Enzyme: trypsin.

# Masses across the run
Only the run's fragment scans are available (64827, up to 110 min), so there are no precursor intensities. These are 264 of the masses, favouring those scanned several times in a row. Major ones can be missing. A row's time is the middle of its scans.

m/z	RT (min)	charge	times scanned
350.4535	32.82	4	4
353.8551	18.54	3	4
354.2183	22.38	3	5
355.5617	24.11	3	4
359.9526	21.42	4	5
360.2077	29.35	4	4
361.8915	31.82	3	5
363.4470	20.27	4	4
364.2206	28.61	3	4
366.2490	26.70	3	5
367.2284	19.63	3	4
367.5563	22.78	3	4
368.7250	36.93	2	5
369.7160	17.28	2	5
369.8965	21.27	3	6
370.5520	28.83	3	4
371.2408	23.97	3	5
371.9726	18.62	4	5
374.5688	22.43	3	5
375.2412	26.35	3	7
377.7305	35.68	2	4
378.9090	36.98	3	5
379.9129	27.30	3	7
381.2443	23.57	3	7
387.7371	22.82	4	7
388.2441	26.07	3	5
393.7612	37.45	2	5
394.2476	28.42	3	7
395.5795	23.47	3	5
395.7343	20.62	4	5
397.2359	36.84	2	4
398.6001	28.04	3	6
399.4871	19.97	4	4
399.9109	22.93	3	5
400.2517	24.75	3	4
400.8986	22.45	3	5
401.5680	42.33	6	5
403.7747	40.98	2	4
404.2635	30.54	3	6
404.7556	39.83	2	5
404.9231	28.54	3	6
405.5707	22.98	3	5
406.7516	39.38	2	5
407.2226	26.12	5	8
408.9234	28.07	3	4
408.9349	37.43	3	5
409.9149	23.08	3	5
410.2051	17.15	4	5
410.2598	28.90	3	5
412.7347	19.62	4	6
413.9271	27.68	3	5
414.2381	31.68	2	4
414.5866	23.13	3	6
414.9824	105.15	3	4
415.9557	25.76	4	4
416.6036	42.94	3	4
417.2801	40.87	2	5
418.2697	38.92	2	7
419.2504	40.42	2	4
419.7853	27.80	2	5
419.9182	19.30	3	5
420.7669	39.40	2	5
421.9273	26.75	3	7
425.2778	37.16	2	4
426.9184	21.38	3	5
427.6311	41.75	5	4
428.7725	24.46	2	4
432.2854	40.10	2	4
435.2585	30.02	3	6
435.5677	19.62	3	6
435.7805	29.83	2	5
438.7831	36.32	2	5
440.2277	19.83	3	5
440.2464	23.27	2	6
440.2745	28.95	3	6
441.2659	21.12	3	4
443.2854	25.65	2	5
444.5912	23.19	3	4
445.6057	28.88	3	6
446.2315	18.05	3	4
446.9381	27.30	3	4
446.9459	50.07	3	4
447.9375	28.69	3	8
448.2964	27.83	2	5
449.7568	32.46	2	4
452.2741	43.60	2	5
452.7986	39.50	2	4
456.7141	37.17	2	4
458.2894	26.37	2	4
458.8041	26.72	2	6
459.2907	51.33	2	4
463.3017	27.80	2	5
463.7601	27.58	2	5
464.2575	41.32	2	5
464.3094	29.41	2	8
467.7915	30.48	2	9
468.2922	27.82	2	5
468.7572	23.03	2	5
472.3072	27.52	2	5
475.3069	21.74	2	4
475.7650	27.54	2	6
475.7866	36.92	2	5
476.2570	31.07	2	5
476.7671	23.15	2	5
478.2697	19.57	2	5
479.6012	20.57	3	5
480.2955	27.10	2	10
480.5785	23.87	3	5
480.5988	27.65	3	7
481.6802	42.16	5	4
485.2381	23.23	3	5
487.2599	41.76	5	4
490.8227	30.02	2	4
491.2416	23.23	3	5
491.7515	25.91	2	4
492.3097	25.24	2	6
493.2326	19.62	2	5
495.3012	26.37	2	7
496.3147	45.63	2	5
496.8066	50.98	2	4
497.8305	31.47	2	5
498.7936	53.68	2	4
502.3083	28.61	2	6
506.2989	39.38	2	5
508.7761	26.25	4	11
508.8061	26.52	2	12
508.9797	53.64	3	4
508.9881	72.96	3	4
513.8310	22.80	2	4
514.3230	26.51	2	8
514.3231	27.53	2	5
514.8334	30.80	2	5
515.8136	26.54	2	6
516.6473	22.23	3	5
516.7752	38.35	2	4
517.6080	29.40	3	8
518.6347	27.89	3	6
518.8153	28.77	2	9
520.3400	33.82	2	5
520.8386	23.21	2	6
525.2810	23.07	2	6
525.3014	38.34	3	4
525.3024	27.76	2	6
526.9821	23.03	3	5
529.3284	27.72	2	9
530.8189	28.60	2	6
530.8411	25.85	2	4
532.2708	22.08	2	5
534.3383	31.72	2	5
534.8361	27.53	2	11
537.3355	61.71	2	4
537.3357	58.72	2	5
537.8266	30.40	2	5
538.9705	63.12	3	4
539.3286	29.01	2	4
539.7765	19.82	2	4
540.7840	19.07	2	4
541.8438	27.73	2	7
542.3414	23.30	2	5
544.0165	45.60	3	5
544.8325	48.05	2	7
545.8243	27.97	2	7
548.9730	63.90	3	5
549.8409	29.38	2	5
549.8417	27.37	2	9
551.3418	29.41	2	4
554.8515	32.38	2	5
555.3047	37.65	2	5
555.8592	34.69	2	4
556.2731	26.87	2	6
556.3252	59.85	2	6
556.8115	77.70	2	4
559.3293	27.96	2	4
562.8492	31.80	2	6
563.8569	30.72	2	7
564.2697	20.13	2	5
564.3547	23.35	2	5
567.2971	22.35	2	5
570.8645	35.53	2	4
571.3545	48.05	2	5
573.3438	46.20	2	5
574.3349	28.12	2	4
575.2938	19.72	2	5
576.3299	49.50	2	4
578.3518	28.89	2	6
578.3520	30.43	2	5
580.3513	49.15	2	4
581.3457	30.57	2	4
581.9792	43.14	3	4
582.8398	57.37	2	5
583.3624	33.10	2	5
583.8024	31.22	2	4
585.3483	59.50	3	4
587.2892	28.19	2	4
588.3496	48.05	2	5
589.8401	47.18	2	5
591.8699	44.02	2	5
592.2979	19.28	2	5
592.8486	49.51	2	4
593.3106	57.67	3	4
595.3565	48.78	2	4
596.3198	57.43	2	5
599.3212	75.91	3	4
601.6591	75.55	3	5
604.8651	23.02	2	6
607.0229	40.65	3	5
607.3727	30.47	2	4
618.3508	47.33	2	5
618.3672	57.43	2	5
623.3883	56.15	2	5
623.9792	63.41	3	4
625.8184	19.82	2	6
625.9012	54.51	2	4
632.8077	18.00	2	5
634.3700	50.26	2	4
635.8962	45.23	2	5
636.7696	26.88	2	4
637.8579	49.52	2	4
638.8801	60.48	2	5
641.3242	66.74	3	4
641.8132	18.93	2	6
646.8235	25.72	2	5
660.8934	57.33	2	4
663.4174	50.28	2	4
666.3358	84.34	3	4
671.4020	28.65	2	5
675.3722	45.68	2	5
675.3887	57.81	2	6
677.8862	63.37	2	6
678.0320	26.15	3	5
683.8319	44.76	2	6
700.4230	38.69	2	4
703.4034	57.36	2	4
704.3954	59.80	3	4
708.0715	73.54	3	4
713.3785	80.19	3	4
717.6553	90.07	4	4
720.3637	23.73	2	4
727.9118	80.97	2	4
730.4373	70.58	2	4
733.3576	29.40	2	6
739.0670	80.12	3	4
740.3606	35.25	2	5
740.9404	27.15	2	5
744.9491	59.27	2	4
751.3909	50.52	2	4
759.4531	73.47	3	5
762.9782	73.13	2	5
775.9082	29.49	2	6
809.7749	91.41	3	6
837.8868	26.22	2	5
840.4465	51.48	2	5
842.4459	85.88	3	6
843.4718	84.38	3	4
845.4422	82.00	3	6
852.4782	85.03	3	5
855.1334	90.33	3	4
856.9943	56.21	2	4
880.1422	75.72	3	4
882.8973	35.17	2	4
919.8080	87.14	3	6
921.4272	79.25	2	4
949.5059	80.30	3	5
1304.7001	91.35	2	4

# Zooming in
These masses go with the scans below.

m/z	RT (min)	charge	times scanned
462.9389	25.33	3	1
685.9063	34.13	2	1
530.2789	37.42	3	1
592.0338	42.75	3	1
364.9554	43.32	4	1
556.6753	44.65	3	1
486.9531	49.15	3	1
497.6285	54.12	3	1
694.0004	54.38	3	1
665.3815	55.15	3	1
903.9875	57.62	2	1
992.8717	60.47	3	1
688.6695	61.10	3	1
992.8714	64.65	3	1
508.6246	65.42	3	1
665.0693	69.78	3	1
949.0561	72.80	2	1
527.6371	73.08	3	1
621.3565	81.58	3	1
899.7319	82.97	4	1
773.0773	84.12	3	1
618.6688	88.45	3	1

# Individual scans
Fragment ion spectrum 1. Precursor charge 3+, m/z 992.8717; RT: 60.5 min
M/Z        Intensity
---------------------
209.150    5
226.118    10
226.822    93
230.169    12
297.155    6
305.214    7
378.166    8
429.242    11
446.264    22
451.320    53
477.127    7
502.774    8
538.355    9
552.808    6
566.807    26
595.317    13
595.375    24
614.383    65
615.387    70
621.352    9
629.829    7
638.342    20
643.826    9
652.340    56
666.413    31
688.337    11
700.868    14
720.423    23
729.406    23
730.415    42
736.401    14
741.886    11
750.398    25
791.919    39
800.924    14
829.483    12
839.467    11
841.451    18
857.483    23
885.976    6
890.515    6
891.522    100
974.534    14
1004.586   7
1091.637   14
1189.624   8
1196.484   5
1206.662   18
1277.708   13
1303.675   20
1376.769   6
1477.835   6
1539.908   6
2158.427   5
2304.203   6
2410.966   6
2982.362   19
Peak labels:
  451.320 y1+
  538.355 y2+
  595.375 y3+
  666.413 y4+
  891.522 y6+
  446.264 y6++
  1091.637 y8+
  1206.662 y9+
  1277.708 y10+
  1376.769 y11+
  1477.835 y12+
  621.352 b3+
  720.423 b4+
  857.483 b5+
  429.242 b5++
  502.774 b6++
  566.807 b7++
  1189.624 b8+
  595.317 b8++
  1303.675 b9+
  652.340 b9++
  700.868 b10++
  750.398 b11++
  800.924 b12++
  885.976 b14++
  730.415 y12-H2O++
  839.467 b5-H2O+
  643.826 b9-NH3++
  741.886 b11-NH3++
  791.919 b12-H2O++
  841.451 b13-H2O++
  829.483 a5+
  226.118 int(PQ)
  297.155 int(PQA)
  305.214 intact tag
Rank 1: [+304.2071]-SQTVHFQGNPVTVAN[+0.9840]SIPQAGSK[+304.2071], probability 99%

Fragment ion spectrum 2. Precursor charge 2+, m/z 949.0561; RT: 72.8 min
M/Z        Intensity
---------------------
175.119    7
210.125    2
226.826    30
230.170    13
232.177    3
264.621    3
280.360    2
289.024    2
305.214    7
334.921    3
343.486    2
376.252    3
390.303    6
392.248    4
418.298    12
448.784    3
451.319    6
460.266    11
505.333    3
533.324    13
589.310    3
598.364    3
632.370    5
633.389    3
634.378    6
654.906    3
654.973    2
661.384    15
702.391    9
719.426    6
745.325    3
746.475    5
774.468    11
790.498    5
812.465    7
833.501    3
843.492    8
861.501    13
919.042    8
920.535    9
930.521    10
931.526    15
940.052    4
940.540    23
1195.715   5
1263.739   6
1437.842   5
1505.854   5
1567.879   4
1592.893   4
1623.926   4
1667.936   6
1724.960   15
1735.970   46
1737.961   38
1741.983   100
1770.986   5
Peak labels:
  175.119 y1+
  460.266 y3+
  589.310 y4+
  702.391 y5+
  1263.739 y7+
  632.370 y7++
  1505.854 y9+
  392.248 b1+
  505.333 b2+
  634.378 b3+
  1195.715 b5+
  598.364 b5++
  654.906 b6++
  1437.842 b7+
  719.426 b7++
  1623.926 b8+
  812.465 b8++
  940.052 parent-H2O++
  940.540 parent-NH3++
  305.214 intact tag
Rank 1: [+304.2071]-SIEK[+304.2071]ELEWVR, probability 99%

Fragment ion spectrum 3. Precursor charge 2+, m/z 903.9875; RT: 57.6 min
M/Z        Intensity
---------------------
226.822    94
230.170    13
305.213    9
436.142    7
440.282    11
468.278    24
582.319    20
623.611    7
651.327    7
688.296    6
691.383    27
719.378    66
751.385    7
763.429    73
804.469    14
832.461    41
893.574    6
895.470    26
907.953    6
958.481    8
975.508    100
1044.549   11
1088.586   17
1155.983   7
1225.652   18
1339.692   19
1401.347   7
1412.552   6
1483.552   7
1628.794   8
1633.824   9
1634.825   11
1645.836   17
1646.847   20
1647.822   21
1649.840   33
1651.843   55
Peak labels:
  763.429 y7+
  975.508 y9+
  1088.586 y10+
  1225.652 y11+
  1339.692 y12+
  468.278 b1+
  582.319 b2+
  719.378 b3+
  832.461 b4+
  1044.549 b6+
  958.481 y9-NH3+
  651.327 b9-H2O++
  751.385 b11-H2O++
  440.282 a1+
  691.383 a3+
  804.469 a4+
  895.470 parent-NH3++
  305.213 intact tag
Rank 1: [+304.2071]-YNHIPDTSSLSIR, probability 90%

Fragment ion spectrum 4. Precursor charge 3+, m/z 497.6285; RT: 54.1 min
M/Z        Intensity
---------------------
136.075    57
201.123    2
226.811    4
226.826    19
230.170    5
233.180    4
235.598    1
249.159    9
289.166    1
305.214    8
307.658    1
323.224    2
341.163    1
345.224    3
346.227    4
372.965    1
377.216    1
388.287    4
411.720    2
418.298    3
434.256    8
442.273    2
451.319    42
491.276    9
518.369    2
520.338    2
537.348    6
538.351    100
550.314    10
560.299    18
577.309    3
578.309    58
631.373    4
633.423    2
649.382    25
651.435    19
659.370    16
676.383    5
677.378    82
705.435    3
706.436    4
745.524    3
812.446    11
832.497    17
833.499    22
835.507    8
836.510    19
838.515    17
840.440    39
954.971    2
Peak labels:
  451.319 y1+
  538.351 y2+
  651.435 y3+
  434.256 b1+
  491.276 b2+
  578.309 b3+
  677.378 b4+
  840.440 b5+
  520.338 y2-H2O+
  633.423 y3-H2O+
  560.299 b3-H2O+
  659.370 b4-H2O+
  550.314 a3+
  649.382 a4+
  812.446 a5+
  201.123 int(IS)
  136.075 Y immonium
  305.214 intact tag
Rank 1: [+304.2071]-EGSVYISK[+304.2071], probability 99%

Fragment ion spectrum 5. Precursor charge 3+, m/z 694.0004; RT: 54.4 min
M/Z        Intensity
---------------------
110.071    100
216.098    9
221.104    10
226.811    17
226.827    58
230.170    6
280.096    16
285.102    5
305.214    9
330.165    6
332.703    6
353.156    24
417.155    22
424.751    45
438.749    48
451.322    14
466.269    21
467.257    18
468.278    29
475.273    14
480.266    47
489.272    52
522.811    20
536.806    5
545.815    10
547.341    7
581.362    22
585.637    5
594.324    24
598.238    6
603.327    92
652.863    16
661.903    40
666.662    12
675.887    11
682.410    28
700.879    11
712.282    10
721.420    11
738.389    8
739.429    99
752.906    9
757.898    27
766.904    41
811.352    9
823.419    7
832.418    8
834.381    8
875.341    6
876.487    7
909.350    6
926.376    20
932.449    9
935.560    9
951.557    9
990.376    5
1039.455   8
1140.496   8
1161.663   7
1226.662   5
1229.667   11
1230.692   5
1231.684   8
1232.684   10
Peak labels:
  280.096 y2+
  417.155 y3+
  990.376 y9+
  468.278 b1+
  581.362 b2+
  682.410 b3+
  739.429 b4+
  876.487 b5+
  438.749 b5++
  489.272 b6++
  545.815 b7++
  603.327 b8++
  652.863 b9++
  738.389 b11++
  766.904 b12++
  832.418 b13++
  216.098 y2-CH4SO+
  353.156 y3-CH4SO+
  598.238 y6-CH4SO+
  712.282 y7-CH4SO+
  811.352 y8-CH4SO+
  926.376 y9-CH4SO+
  1039.455 y10-CH4SO+
  721.420 b4-H2O+
  480.266 b6-H2O++
  536.806 b7-H2O++
  594.324 b8-H2O++
  700.879 b10-H2O++
  757.898 b12-H2O++
  823.419 b13-H2O++
  285.102 int(HM[+15.9949])
  330.165 int(TLD)
  110.071 H immonium
  305.214 intact tag
Rank 1: [+304.2071]-YITGHTLDVNGGMHM[+15.9949]N, probability 99%

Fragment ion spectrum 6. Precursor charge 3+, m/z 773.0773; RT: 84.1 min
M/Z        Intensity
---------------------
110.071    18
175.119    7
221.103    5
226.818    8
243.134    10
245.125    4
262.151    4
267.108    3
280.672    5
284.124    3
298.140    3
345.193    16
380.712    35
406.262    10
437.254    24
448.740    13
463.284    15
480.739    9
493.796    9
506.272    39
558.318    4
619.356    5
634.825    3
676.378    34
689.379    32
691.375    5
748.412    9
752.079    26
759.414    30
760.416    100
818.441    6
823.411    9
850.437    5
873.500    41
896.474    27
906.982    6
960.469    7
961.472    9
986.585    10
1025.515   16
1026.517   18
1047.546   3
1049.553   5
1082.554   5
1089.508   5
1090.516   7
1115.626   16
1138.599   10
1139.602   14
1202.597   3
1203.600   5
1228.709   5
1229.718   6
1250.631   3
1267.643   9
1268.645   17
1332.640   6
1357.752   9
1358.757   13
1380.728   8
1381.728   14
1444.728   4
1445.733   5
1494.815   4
Peak labels:
  175.119 y1+
  262.151 y2+
  506.272 y4+
  619.356 y5+
  676.378 y6+
  823.411 y7+
  960.469 y8+
  480.739 y8++
  1089.508 y9+
  1202.597 y10+
  1444.728 y12+
  406.262 b1+
  463.284 b2+
  689.379 b4+
  760.416 b5+
  873.500 b6+
  986.585 b7+
  1115.626 b8+
  1228.709 b9+
  1357.752 b10+
  1494.815 b11+
  245.125 y2-NH3+
  759.414 y7-CH4SO+
  896.474 y8-CH4SO+
  448.740 y8-CH4SO++
  1025.515 y9-CH4SO+
  1138.599 y10-CH4SO+
  1267.643 y11-CH4SO+
  1380.728 y12-CH4SO+
  243.134 int(LE)
  267.108 int(EH)
  284.124 int(GPE)
  298.140 int(PEA)
  110.071 H immonium
  1026.517 y9-CH4SO+ M+1
  1229.718 b9+ M+1
  1358.757 b10+ M+1
  1445.733 y12+ M+1
Rank 1: [+304.2071]-TGPEAILELEHM[+15.9949]GLPFSR, probability 99%

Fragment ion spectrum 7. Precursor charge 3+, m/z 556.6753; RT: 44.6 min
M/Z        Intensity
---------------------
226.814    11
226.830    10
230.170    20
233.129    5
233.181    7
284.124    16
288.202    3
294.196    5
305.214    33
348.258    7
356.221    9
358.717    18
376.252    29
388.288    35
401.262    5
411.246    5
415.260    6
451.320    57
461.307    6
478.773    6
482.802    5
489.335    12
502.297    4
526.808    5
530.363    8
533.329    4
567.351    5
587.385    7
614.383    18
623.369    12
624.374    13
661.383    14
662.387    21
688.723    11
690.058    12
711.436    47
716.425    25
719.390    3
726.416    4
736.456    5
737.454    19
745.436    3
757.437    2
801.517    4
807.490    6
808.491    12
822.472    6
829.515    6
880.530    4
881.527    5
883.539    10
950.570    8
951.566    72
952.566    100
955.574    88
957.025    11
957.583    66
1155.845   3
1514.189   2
Peak labels:
  451.320 y1+
  614.383 y2+
  711.436 y3+
  356.221 y3++
  530.363 b2+
  587.385 b3+
  294.196 b3++
  716.425 b4+
  358.717 b4++
  829.515 b5+
  415.260 b5++
  822.472 y4-NH3+
  801.517 a5+
  284.124 int(PGE)
  305.214 intact tag
Rank 1: K[+304.2071]PGEIQPYK[+304.2071], probability 75% / anything else, probability 25%

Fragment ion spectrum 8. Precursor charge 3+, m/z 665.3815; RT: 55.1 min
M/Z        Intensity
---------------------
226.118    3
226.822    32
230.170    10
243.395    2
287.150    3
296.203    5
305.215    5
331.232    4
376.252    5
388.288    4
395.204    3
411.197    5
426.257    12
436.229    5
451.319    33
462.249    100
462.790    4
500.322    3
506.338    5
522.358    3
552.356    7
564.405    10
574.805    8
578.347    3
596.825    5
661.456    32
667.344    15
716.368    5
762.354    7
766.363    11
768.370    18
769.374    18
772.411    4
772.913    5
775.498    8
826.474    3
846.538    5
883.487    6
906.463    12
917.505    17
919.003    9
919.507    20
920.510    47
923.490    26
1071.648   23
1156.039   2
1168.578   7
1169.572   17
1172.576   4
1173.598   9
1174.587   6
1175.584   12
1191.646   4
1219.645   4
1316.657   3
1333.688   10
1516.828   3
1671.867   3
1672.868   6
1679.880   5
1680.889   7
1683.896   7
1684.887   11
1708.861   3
Peak labels:
  451.319 y1+
  564.405 y2+
  661.456 y3+
  331.232 y3++
  775.498 y4+
  846.538 y5+
  1071.648 y7+
  376.252 b1+
  923.490 b5+
  462.249 b5++
  574.805 b7++
  1219.645 b8+
  1333.688 b9+
  667.344 b9++
  772.411 b11++
  906.463 b5-NH3+
  1316.657 b9-NH3+
  1191.646 a8+
  226.118 int(PQ)
  411.197 int(PQAN)
  305.215 intact tag
  772.913 b11++ M+1
Rank 1: [+304.2071]-AFREDPQANPLK[+304.2071], probability 99%

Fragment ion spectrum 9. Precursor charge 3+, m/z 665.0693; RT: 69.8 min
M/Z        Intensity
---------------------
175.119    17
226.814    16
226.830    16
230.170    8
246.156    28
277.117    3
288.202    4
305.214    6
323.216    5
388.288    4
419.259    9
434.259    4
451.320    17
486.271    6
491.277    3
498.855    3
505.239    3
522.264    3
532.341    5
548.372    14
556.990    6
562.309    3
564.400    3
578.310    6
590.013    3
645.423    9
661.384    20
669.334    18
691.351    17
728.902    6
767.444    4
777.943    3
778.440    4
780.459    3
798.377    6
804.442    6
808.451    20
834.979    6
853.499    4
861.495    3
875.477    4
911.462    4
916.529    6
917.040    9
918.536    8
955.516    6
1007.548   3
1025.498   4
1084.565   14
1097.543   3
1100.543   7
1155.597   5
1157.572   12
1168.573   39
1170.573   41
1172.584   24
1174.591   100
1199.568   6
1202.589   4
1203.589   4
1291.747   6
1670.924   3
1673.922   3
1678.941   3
Peak labels:
  175.119 y1+
  288.202 y2+
  419.259 b1+
  532.341 b2+
  645.423 b3+
  853.499 b10++
  305.214 intact tag
Rank 1: [+304.2071]-NLLLVEDDK[+304.2071]GLR, probability 40% / anything else, probability 60%
Another precursor seems to contribute: [+304.2071]-NIEFFEAR [z=2] - y2+ 246.156, y4+ 522.264, b3+ 661.384, y5+ 669.334, y6+ 798.377, b4+ 808.451, y7+ 911.462, b5+ 955.516, b6+ 1084.565, b7+ 1155.597

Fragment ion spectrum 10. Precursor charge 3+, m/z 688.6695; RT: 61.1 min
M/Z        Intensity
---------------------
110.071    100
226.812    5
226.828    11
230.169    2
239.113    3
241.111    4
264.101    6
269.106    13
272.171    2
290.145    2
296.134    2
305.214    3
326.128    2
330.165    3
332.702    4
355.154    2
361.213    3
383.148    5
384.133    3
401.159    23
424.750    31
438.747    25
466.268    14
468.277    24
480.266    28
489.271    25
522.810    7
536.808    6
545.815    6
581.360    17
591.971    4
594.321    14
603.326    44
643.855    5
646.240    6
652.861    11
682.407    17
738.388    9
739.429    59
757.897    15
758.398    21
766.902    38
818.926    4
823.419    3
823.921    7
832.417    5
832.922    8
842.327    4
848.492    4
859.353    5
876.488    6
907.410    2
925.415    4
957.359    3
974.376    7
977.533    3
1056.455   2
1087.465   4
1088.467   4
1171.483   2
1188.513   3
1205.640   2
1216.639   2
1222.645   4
Relative to scan 5, the neutral mass is about 15.99 Da lighter. Recurring here: scan 5's b5++, b6++, b7++, b8++, b9++, b11++, b12++ and b13++. Moved by the same mass: scan 5's y2+ to 264.101, y3+ to 401.159, y9+ to 974.376.
Peak labels:
  264.101 y2+
  401.159 y3+
  646.240 y6+
  859.353 y8+
  974.376 y9+
  1087.465 y10+
  1188.513 y11+
  468.277 b1+
  581.360 b2+
  682.407 b3+
  739.429 b4+
  876.488 b5+
  438.747 b5++
  977.533 b6+
  489.271 b6++
  545.815 b7++
  1205.640 b8+
  603.326 b8++
  652.861 b9++
  738.388 b11++
  766.902 b12++
  832.417 b13++
  383.148 y3-H2O+
  384.133 y3-NH3+
  842.327 y8-NH3+
  957.359 y9-NH3+
  1171.483 y11-NH3+
  480.266 b6-H2O++
  536.808 b7-H2O++
  594.321 b8-H2O++
  643.855 b9-H2O++
  757.897 b12-H2O++
  823.419 b13-H2O++
  848.492 a5+
  239.113 int(HT)
  241.111 int(MH-CO)
  269.106 int(MH)
  296.134 int(TGH)
  326.128 int(GMH)
  330.165 int(TLD)
  110.071 H immonium
  305.214 intact tag
  758.398 b12-H2O++ M+1
  832.922 b13++ M+1
  1088.467 y10+ M+1
Rank 1: [+304.2071]-YITGHTLDVNGGMHMN, probability 99%

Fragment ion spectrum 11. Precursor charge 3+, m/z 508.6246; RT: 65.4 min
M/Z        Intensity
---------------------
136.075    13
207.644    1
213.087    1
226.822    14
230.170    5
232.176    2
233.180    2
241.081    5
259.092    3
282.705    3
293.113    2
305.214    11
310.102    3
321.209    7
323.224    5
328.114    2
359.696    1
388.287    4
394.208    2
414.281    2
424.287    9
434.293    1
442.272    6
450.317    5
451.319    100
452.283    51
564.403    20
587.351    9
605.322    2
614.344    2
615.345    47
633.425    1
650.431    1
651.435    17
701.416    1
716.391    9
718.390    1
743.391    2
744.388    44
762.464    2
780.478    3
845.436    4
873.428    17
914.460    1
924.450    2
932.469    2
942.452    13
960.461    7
Peak labels:
  451.319 y1+
  564.403 y2+
  282.705 y2++
  651.435 y3+
  780.478 y4+
  452.283 b1+
  615.345 b2+
  744.388 b3+
  873.428 b4+
  960.461 b5+
  434.293 y1-NH3+
  633.425 y3-H2O+
  762.464 y4-H2O+
  942.452 b5-H2O+
  424.287 a1+
  587.351 a2+
  716.391 a3+
  845.436 a4+
  932.469 a5+
  241.081 int(EE-H2O)
  259.092 int(EE)
  293.113 int(YE)
  136.075 Y immonium
  305.214 intact tag
Rank 1: [+304.2071]-FYEESLK[+304.2071], probability 99%

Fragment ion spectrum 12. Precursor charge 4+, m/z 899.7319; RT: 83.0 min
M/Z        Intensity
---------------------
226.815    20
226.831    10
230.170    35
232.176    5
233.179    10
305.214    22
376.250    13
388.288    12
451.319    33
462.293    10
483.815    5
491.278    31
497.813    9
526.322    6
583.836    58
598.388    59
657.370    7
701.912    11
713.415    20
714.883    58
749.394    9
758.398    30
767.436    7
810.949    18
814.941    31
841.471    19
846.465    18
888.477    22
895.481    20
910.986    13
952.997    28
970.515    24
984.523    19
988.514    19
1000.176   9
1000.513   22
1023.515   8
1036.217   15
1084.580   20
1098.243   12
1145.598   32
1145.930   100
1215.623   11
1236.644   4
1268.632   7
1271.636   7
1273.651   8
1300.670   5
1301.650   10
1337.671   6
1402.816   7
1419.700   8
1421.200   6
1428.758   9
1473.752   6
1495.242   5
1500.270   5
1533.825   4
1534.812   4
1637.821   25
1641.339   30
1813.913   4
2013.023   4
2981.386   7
Peak labels:
  451.319 y1+
  598.388 y2+
  713.415 y3+
  841.471 y4+
  970.515 y5+
  1402.816 y6+
  701.912 y6++
  767.436 y7++
  810.949 y8++
  846.465 y9++
  910.986 y10++
  984.523 y11++
  1084.580 y13++
  1215.623 y15++
  1301.650 y17++
  376.250 b1+
  491.278 b2+
  462.293 b3++
  497.813 b4++
  526.322 b5++
  583.836 b6++
  657.370 b7++
  1428.758 b8+
  714.883 b8++
  758.398 b9++
  814.941 b10++
  888.477 b11++
  952.997 b12++
  988.514 b13++
  1000.176 b19+++
  749.394 b9-H2O++
  1023.515 b14-NH3++
  895.481 parent-NH3++++
  305.214 intact tag
  1000.513 b19+++ M+1
Rank 1: [+304.2071]-ADK[+304.2071]AGDFDSLFEASMK[+304.2071]EQDFK[+304.2071], probability 99%

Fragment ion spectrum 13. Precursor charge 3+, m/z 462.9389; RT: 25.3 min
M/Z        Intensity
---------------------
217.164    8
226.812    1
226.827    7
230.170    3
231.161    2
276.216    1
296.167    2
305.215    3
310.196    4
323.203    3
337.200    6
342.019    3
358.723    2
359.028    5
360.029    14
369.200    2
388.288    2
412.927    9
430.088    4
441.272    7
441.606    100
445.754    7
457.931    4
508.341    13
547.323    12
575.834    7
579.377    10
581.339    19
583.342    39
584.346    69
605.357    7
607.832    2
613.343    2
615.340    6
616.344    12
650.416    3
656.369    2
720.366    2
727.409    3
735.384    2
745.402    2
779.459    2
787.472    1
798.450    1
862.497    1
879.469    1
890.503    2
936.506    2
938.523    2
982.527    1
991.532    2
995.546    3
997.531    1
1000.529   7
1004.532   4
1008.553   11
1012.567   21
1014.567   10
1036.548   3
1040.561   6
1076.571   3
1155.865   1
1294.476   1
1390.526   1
Peak labels:
  508.341 y2+
  579.377 y3+
  650.416 y4+
  779.459 y5+
  231.161 b1++
  369.200 b3++
  879.469 b5+
  862.497 y6-CH4SO+
  296.167 b2-NH3++
  720.366 b3-NH3+
  441.606 parent-CH4SO+++
  305.215 intact tag
Rank 1: [+304.2071]-RM[+15.9949]EAAGK[+304.2071], probability 90%

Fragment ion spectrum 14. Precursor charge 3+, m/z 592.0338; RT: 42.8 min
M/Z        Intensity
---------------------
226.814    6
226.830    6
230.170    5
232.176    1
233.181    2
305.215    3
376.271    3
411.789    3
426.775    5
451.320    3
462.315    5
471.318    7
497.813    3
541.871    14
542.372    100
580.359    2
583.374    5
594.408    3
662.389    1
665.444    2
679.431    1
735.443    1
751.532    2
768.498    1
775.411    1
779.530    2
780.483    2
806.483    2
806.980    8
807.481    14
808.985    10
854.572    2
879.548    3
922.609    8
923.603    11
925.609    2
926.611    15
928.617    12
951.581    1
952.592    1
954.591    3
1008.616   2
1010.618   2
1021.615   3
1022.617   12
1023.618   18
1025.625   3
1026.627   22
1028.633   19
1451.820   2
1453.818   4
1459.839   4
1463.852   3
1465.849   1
Peak labels:
  451.320 y1+
  580.359 y2+
  679.431 y3+
  780.483 y4+
  426.775 b2++
  497.813 b4++
  662.389 b7++
  305.215 intact tag
Rank 1: [+304.2071]-K[+304.2071]DAATVEK[+304.2071], probability 90%

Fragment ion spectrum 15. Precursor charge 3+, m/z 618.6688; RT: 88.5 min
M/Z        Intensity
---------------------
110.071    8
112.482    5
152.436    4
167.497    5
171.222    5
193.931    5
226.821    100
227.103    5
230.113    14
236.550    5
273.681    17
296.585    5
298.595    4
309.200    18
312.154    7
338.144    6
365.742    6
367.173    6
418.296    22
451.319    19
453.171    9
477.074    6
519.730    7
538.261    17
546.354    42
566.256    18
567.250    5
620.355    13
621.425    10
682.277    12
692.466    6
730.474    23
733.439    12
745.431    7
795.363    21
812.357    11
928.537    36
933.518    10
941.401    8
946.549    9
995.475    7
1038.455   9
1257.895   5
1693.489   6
Peak labels:
  230.113 y2+
  367.173 y3+
  567.250 y5+
  682.277 y6+
  795.363 y7+
  995.475 y9+
  418.296 b1+
  546.354 b2+
  730.474 b4+
  946.549 b6+
  928.537 b6-H2O+
  338.144 int(AEH)
  453.171 int(DAEH)
  110.071 H immonium
Rank 1: [+304.2071]-IQALESILDAEHPN, probability 99%

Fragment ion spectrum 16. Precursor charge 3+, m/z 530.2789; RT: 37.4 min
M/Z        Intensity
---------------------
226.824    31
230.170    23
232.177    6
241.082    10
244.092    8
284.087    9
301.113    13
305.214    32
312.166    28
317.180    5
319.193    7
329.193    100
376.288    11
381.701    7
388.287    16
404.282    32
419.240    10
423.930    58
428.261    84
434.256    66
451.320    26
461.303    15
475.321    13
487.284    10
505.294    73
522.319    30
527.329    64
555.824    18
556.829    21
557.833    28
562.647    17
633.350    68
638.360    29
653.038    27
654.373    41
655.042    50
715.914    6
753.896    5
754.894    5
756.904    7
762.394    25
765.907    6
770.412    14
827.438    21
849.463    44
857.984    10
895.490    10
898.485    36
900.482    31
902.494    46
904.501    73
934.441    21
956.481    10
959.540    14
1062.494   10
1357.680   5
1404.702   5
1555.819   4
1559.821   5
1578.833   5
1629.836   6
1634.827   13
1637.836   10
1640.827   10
Peak labels:
  329.193 y3+
  428.261 y4+
  527.329 y5+
  770.412 y7+
  827.438 y8+
  956.481 y9+
  434.256 b1+
  505.294 b2+
  633.350 b3+
  762.394 b4+
  934.441 b6+
  1062.494 b7+
  1357.680 b10+
  312.166 y3-NH3+
  638.360 y6-NH3+
  487.284 b2-H2O+
  244.092 int(DQ)
  301.113 int(GDQ)
  305.214 intact tag
Rank 1: [+304.2071]-EAQEGDQVVPGR, probability 99%

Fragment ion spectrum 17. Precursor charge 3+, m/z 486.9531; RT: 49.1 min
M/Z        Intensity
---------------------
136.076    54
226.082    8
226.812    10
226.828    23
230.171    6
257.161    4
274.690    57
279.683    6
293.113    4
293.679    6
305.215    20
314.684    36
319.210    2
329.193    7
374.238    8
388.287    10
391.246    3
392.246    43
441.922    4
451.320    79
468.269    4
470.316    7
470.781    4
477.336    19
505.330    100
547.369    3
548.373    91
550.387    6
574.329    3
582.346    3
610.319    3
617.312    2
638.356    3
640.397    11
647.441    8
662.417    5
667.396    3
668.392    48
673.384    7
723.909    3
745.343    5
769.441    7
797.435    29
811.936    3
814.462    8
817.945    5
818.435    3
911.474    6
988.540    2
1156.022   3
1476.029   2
Peak labels:
  451.320 y1+
  548.373 y2+
  274.690 y2++
  662.417 y3+
  392.246 b1+
  505.330 b2+
  668.392 b3+
  797.435 b4+
  911.474 b5+
  477.336 a2+
  640.397 a3+
  769.441 a4+
  293.113 int(YE)
  136.076 Y immonium
  305.215 intact tag
Rank 1: [+304.2071]-SIYENPK[+304.2071], probability 99%

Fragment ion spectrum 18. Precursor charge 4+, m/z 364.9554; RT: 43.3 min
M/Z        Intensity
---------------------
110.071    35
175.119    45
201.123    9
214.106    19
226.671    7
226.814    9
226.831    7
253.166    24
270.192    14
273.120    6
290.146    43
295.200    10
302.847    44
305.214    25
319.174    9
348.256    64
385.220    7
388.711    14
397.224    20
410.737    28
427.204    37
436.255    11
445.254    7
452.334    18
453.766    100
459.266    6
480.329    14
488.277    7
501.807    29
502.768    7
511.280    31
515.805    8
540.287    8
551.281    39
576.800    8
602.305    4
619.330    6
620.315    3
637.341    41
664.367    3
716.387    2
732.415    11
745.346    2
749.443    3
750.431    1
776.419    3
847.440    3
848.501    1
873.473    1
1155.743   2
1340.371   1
Peak labels:
  175.119 y1+
  290.146 y2+
  427.204 y3+
  214.106 y3++
  540.287 y4+
  637.341 y5+
  319.174 y5++
  397.224 y6++
  453.766 y7++
  302.847 y7+++
  511.280 y8++
  436.255 b1+
  551.281 b2+
  664.367 b3+
  410.737 b4++
  459.266 b5++
  515.805 b6++
  273.120 y2-NH3+
  619.330 y5-H2O+
  620.315 y5-NH3+
  776.419 y6-NH3+
  388.711 y6-NH3++
  445.254 y7-NH3++
  502.768 y8-NH3++
  270.192 int(IR)
  385.220 int(N[+0.9840]IR)
  480.329 int(IRPL)
  110.071 H immonium
  305.214 intact tag
Rank 1: [+304.2071]-MN[+0.9840]IRPLHDR, probability 99%

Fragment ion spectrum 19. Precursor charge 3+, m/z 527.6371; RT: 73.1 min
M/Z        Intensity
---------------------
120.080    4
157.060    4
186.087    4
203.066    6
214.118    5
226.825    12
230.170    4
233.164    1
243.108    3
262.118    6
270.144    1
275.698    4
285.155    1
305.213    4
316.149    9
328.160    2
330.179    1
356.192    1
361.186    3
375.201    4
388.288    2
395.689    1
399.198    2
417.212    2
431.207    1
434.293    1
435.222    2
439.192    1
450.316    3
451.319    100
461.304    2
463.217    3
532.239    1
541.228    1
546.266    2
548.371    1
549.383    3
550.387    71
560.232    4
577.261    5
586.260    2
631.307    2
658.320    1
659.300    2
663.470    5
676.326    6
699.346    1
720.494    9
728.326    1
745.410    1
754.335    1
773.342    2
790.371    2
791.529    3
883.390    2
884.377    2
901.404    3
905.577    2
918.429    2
Peak labels:
  451.319 y1+
  550.387 y2+
  275.698 y2++
  663.470 y3+
  720.494 y4+
  791.529 y5+
  905.577 y6+
  203.066 b2+
  316.149 b3+
  463.217 b4+
  577.261 b5+
  676.326 b6+
  790.371 b7+
  918.429 b9+
  434.293 y1-NH3+
  560.232 b5-NH3+
  658.320 b6-H2O+
  659.300 b6-NH3+
  773.342 b7-NH3+
  901.404 b9-NH3+
  435.222 a4+
  186.087 int(NA)
  214.118 int(NV)
  243.108 int(NAG)
  262.118 int(FN)
  285.155 int(VNA)
  328.160 int(NVN)
  356.192 int(NAGI)
  361.186 int(FNV)
  375.201 int(LFN)
  399.198 int(NVNA)
  120.080 F immonium
  305.213 intact tag
Rank 1: SDLFNVNAGIVK[+304.2071], probability 99%

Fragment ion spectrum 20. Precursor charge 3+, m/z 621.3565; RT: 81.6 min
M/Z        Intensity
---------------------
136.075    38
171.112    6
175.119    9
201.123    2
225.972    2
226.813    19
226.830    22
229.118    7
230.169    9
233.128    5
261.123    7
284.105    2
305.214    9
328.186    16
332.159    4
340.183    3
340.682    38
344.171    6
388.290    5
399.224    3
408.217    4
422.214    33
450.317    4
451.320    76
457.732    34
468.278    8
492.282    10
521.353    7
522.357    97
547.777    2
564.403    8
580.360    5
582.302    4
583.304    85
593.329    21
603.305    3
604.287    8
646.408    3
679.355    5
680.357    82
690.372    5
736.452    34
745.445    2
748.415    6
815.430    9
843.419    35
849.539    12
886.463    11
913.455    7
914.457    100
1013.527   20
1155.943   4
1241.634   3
Peak labels:
  451.320 y1+
  522.357 y2+
  736.452 y4+
  849.539 y5+
  468.278 b1+
  583.304 b2+
  680.357 b3+
  843.419 b4+
  914.457 b5+
  1013.527 b6+
  1241.634 b8+
  815.430 a4+
  886.463 a5+
  171.112 int(AV)
  201.123 int(LD-CO)
  229.118 int(LD)
  233.128 int(PY-CO)
  261.123 int(PY)
  328.186 int(VLD)
  332.159 int(PYA)
  399.224 int(AVLD)
  136.075 Y immonium
  305.214 intact tag
Rank 1: [+304.2071]-YDPYAVLDVAK[+304.2071], probability 99%

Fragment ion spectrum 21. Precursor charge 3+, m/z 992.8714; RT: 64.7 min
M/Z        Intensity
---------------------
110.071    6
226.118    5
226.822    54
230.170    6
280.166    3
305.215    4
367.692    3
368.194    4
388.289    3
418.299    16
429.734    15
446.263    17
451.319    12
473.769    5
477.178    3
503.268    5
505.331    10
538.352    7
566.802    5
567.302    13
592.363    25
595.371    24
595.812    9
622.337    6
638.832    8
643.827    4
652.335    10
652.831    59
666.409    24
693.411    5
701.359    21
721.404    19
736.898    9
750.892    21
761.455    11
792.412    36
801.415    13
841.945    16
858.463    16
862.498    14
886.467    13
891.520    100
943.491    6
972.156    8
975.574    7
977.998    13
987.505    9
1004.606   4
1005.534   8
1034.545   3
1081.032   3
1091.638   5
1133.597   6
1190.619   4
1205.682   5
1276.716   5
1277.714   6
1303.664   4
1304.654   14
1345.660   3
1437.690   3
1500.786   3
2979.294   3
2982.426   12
The same precursor as scan 1, but 4 min later. A modification may sit on another residue here, which would move the fragments between the two sites. Shared peaks include scan 1's y1+, y2+, y3+, y4+, y6+, y6++ and y8+.
Peak labels:
  451.319 y1+
  538.352 y2+
  595.371 y3+
  666.409 y4+
  891.520 y6+
  446.263 y6++
  1004.606 y7+
  1091.638 y8+
  1205.682 y9+
  1276.716 y10+
  622.337 b3+
  721.404 b4+
  858.463 b5+
  429.734 b5++
  1005.534 b6+
  503.268 b6++
  1133.597 b7+
  567.302 b7++
  1190.619 b8+
  595.812 b8++
  1304.654 b9+
  652.831 b9++
  701.359 b10++
  1500.786 b11+
  750.892 b11++
  801.415 b12++
  886.467 b14++
  943.491 b15++
  643.827 b9-H2O++
  792.412 b12-H2O++
  841.945 b13-H2O++
  977.998 b16-H2O++
  1034.545 b17-H2O++
  693.411 a4+
  226.118 int(PQ)
  368.194 int(GNPV)
  110.071 H immonium
  305.215 intact tag
  1277.714 y10+ M+1
Rank 1: [+304.2071]-SQ[+0.9840]TVHFQGNPVTVANSIPQAGSK[+304.2071], probability 95%

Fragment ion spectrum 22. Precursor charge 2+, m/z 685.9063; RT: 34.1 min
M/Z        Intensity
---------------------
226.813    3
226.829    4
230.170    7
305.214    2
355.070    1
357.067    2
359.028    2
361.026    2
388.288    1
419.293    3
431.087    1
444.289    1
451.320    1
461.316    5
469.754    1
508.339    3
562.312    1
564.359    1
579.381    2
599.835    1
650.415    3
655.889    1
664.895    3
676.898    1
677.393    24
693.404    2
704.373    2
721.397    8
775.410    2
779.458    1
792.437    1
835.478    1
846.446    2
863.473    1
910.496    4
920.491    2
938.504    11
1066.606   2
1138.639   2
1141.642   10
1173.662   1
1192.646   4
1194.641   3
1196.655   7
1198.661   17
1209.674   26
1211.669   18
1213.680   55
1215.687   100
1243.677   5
Relative to scan 13, this peptide measures about 16.00 Da lighter. Recurring here: that scan's y2+, y3+, y4+ and y5+. Moved by the same mass: scan 13's b5+ to 863.473.
Peak labels:
  451.320 y1+
  508.339 y2+
  579.381 y3+
  650.415 y4+
  779.458 y5+
  910.496 y6+
  461.316 b1+
  721.397 b3+
  792.437 b4+
  863.473 b5+
  920.491 b6+
  704.373 b3-NH3+
  775.410 b4-NH3+
  846.446 b5-NH3+
  564.359 a2+
  693.404 a3+
  835.478 a5+
  676.898 parent-H2O++
  677.393 parent-NH3++
  305.214 intact tag
Rank 1: [+304.2071]-RMEAAGK[+304.2071], probability 90%

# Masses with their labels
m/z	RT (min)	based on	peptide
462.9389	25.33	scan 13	[+304.2071]-RM[+15.9949]EAAGK[+304.2071]
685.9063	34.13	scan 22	[+304.2071]-RMEAAGK[+304.2071]
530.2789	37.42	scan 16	[+304.2071]-EAQEGDQVVPGR
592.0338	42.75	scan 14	[+304.2071]-K[+304.2071]DAATVEK[+304.2071]
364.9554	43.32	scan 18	[+304.2071]-MN[+0.9840]IRPLHDR
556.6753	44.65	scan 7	K[+304.2071]PGEIQPYK[+304.2071] (uncertain)
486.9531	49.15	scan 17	[+304.2071]-SIYENPK[+304.2071]
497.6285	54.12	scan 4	[+304.2071]-EGSVYISK[+304.2071]
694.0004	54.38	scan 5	[+304.2071]-YITGHTLDVNGGMHM[+15.9949]N
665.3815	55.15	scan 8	[+304.2071]-AFREDPQANPLK[+304.2071]
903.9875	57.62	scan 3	[+304.2071]-YNHIPDTSSLSIR
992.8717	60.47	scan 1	[+304.2071]-SQTVHFQGNPVTVAN[+0.9840]SIPQAGSK[+304.2071]
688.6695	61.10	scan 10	[+304.2071]-YITGHTLDVNGGMHMN
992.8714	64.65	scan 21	[+304.2071]-SQ[+0.9840]TVHFQGNPVTVANSIPQAGSK[+304.2071]
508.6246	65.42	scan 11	[+304.2071]-FYEESLK[+304.2071]
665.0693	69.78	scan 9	[+304.2071]-NLLLVEDDK[+304.2071]GLR (only a guess)
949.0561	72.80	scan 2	[+304.2071]-SIEK[+304.2071]ELEWVR
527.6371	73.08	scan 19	SDLFNVNAGIVK[+304.2071]
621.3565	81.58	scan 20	[+304.2071]-YDPYAVLDVAK[+304.2071]
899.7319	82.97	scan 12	[+304.2071]-ADK[+304.2071]AGDFDSLFEASMK[+304.2071]EQDFK[+304.2071]
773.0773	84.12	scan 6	[+304.2071]-TGPEAILELEHM[+15.9949]GLPFSR
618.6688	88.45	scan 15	[+304.2071]-IQALESILDAEHPN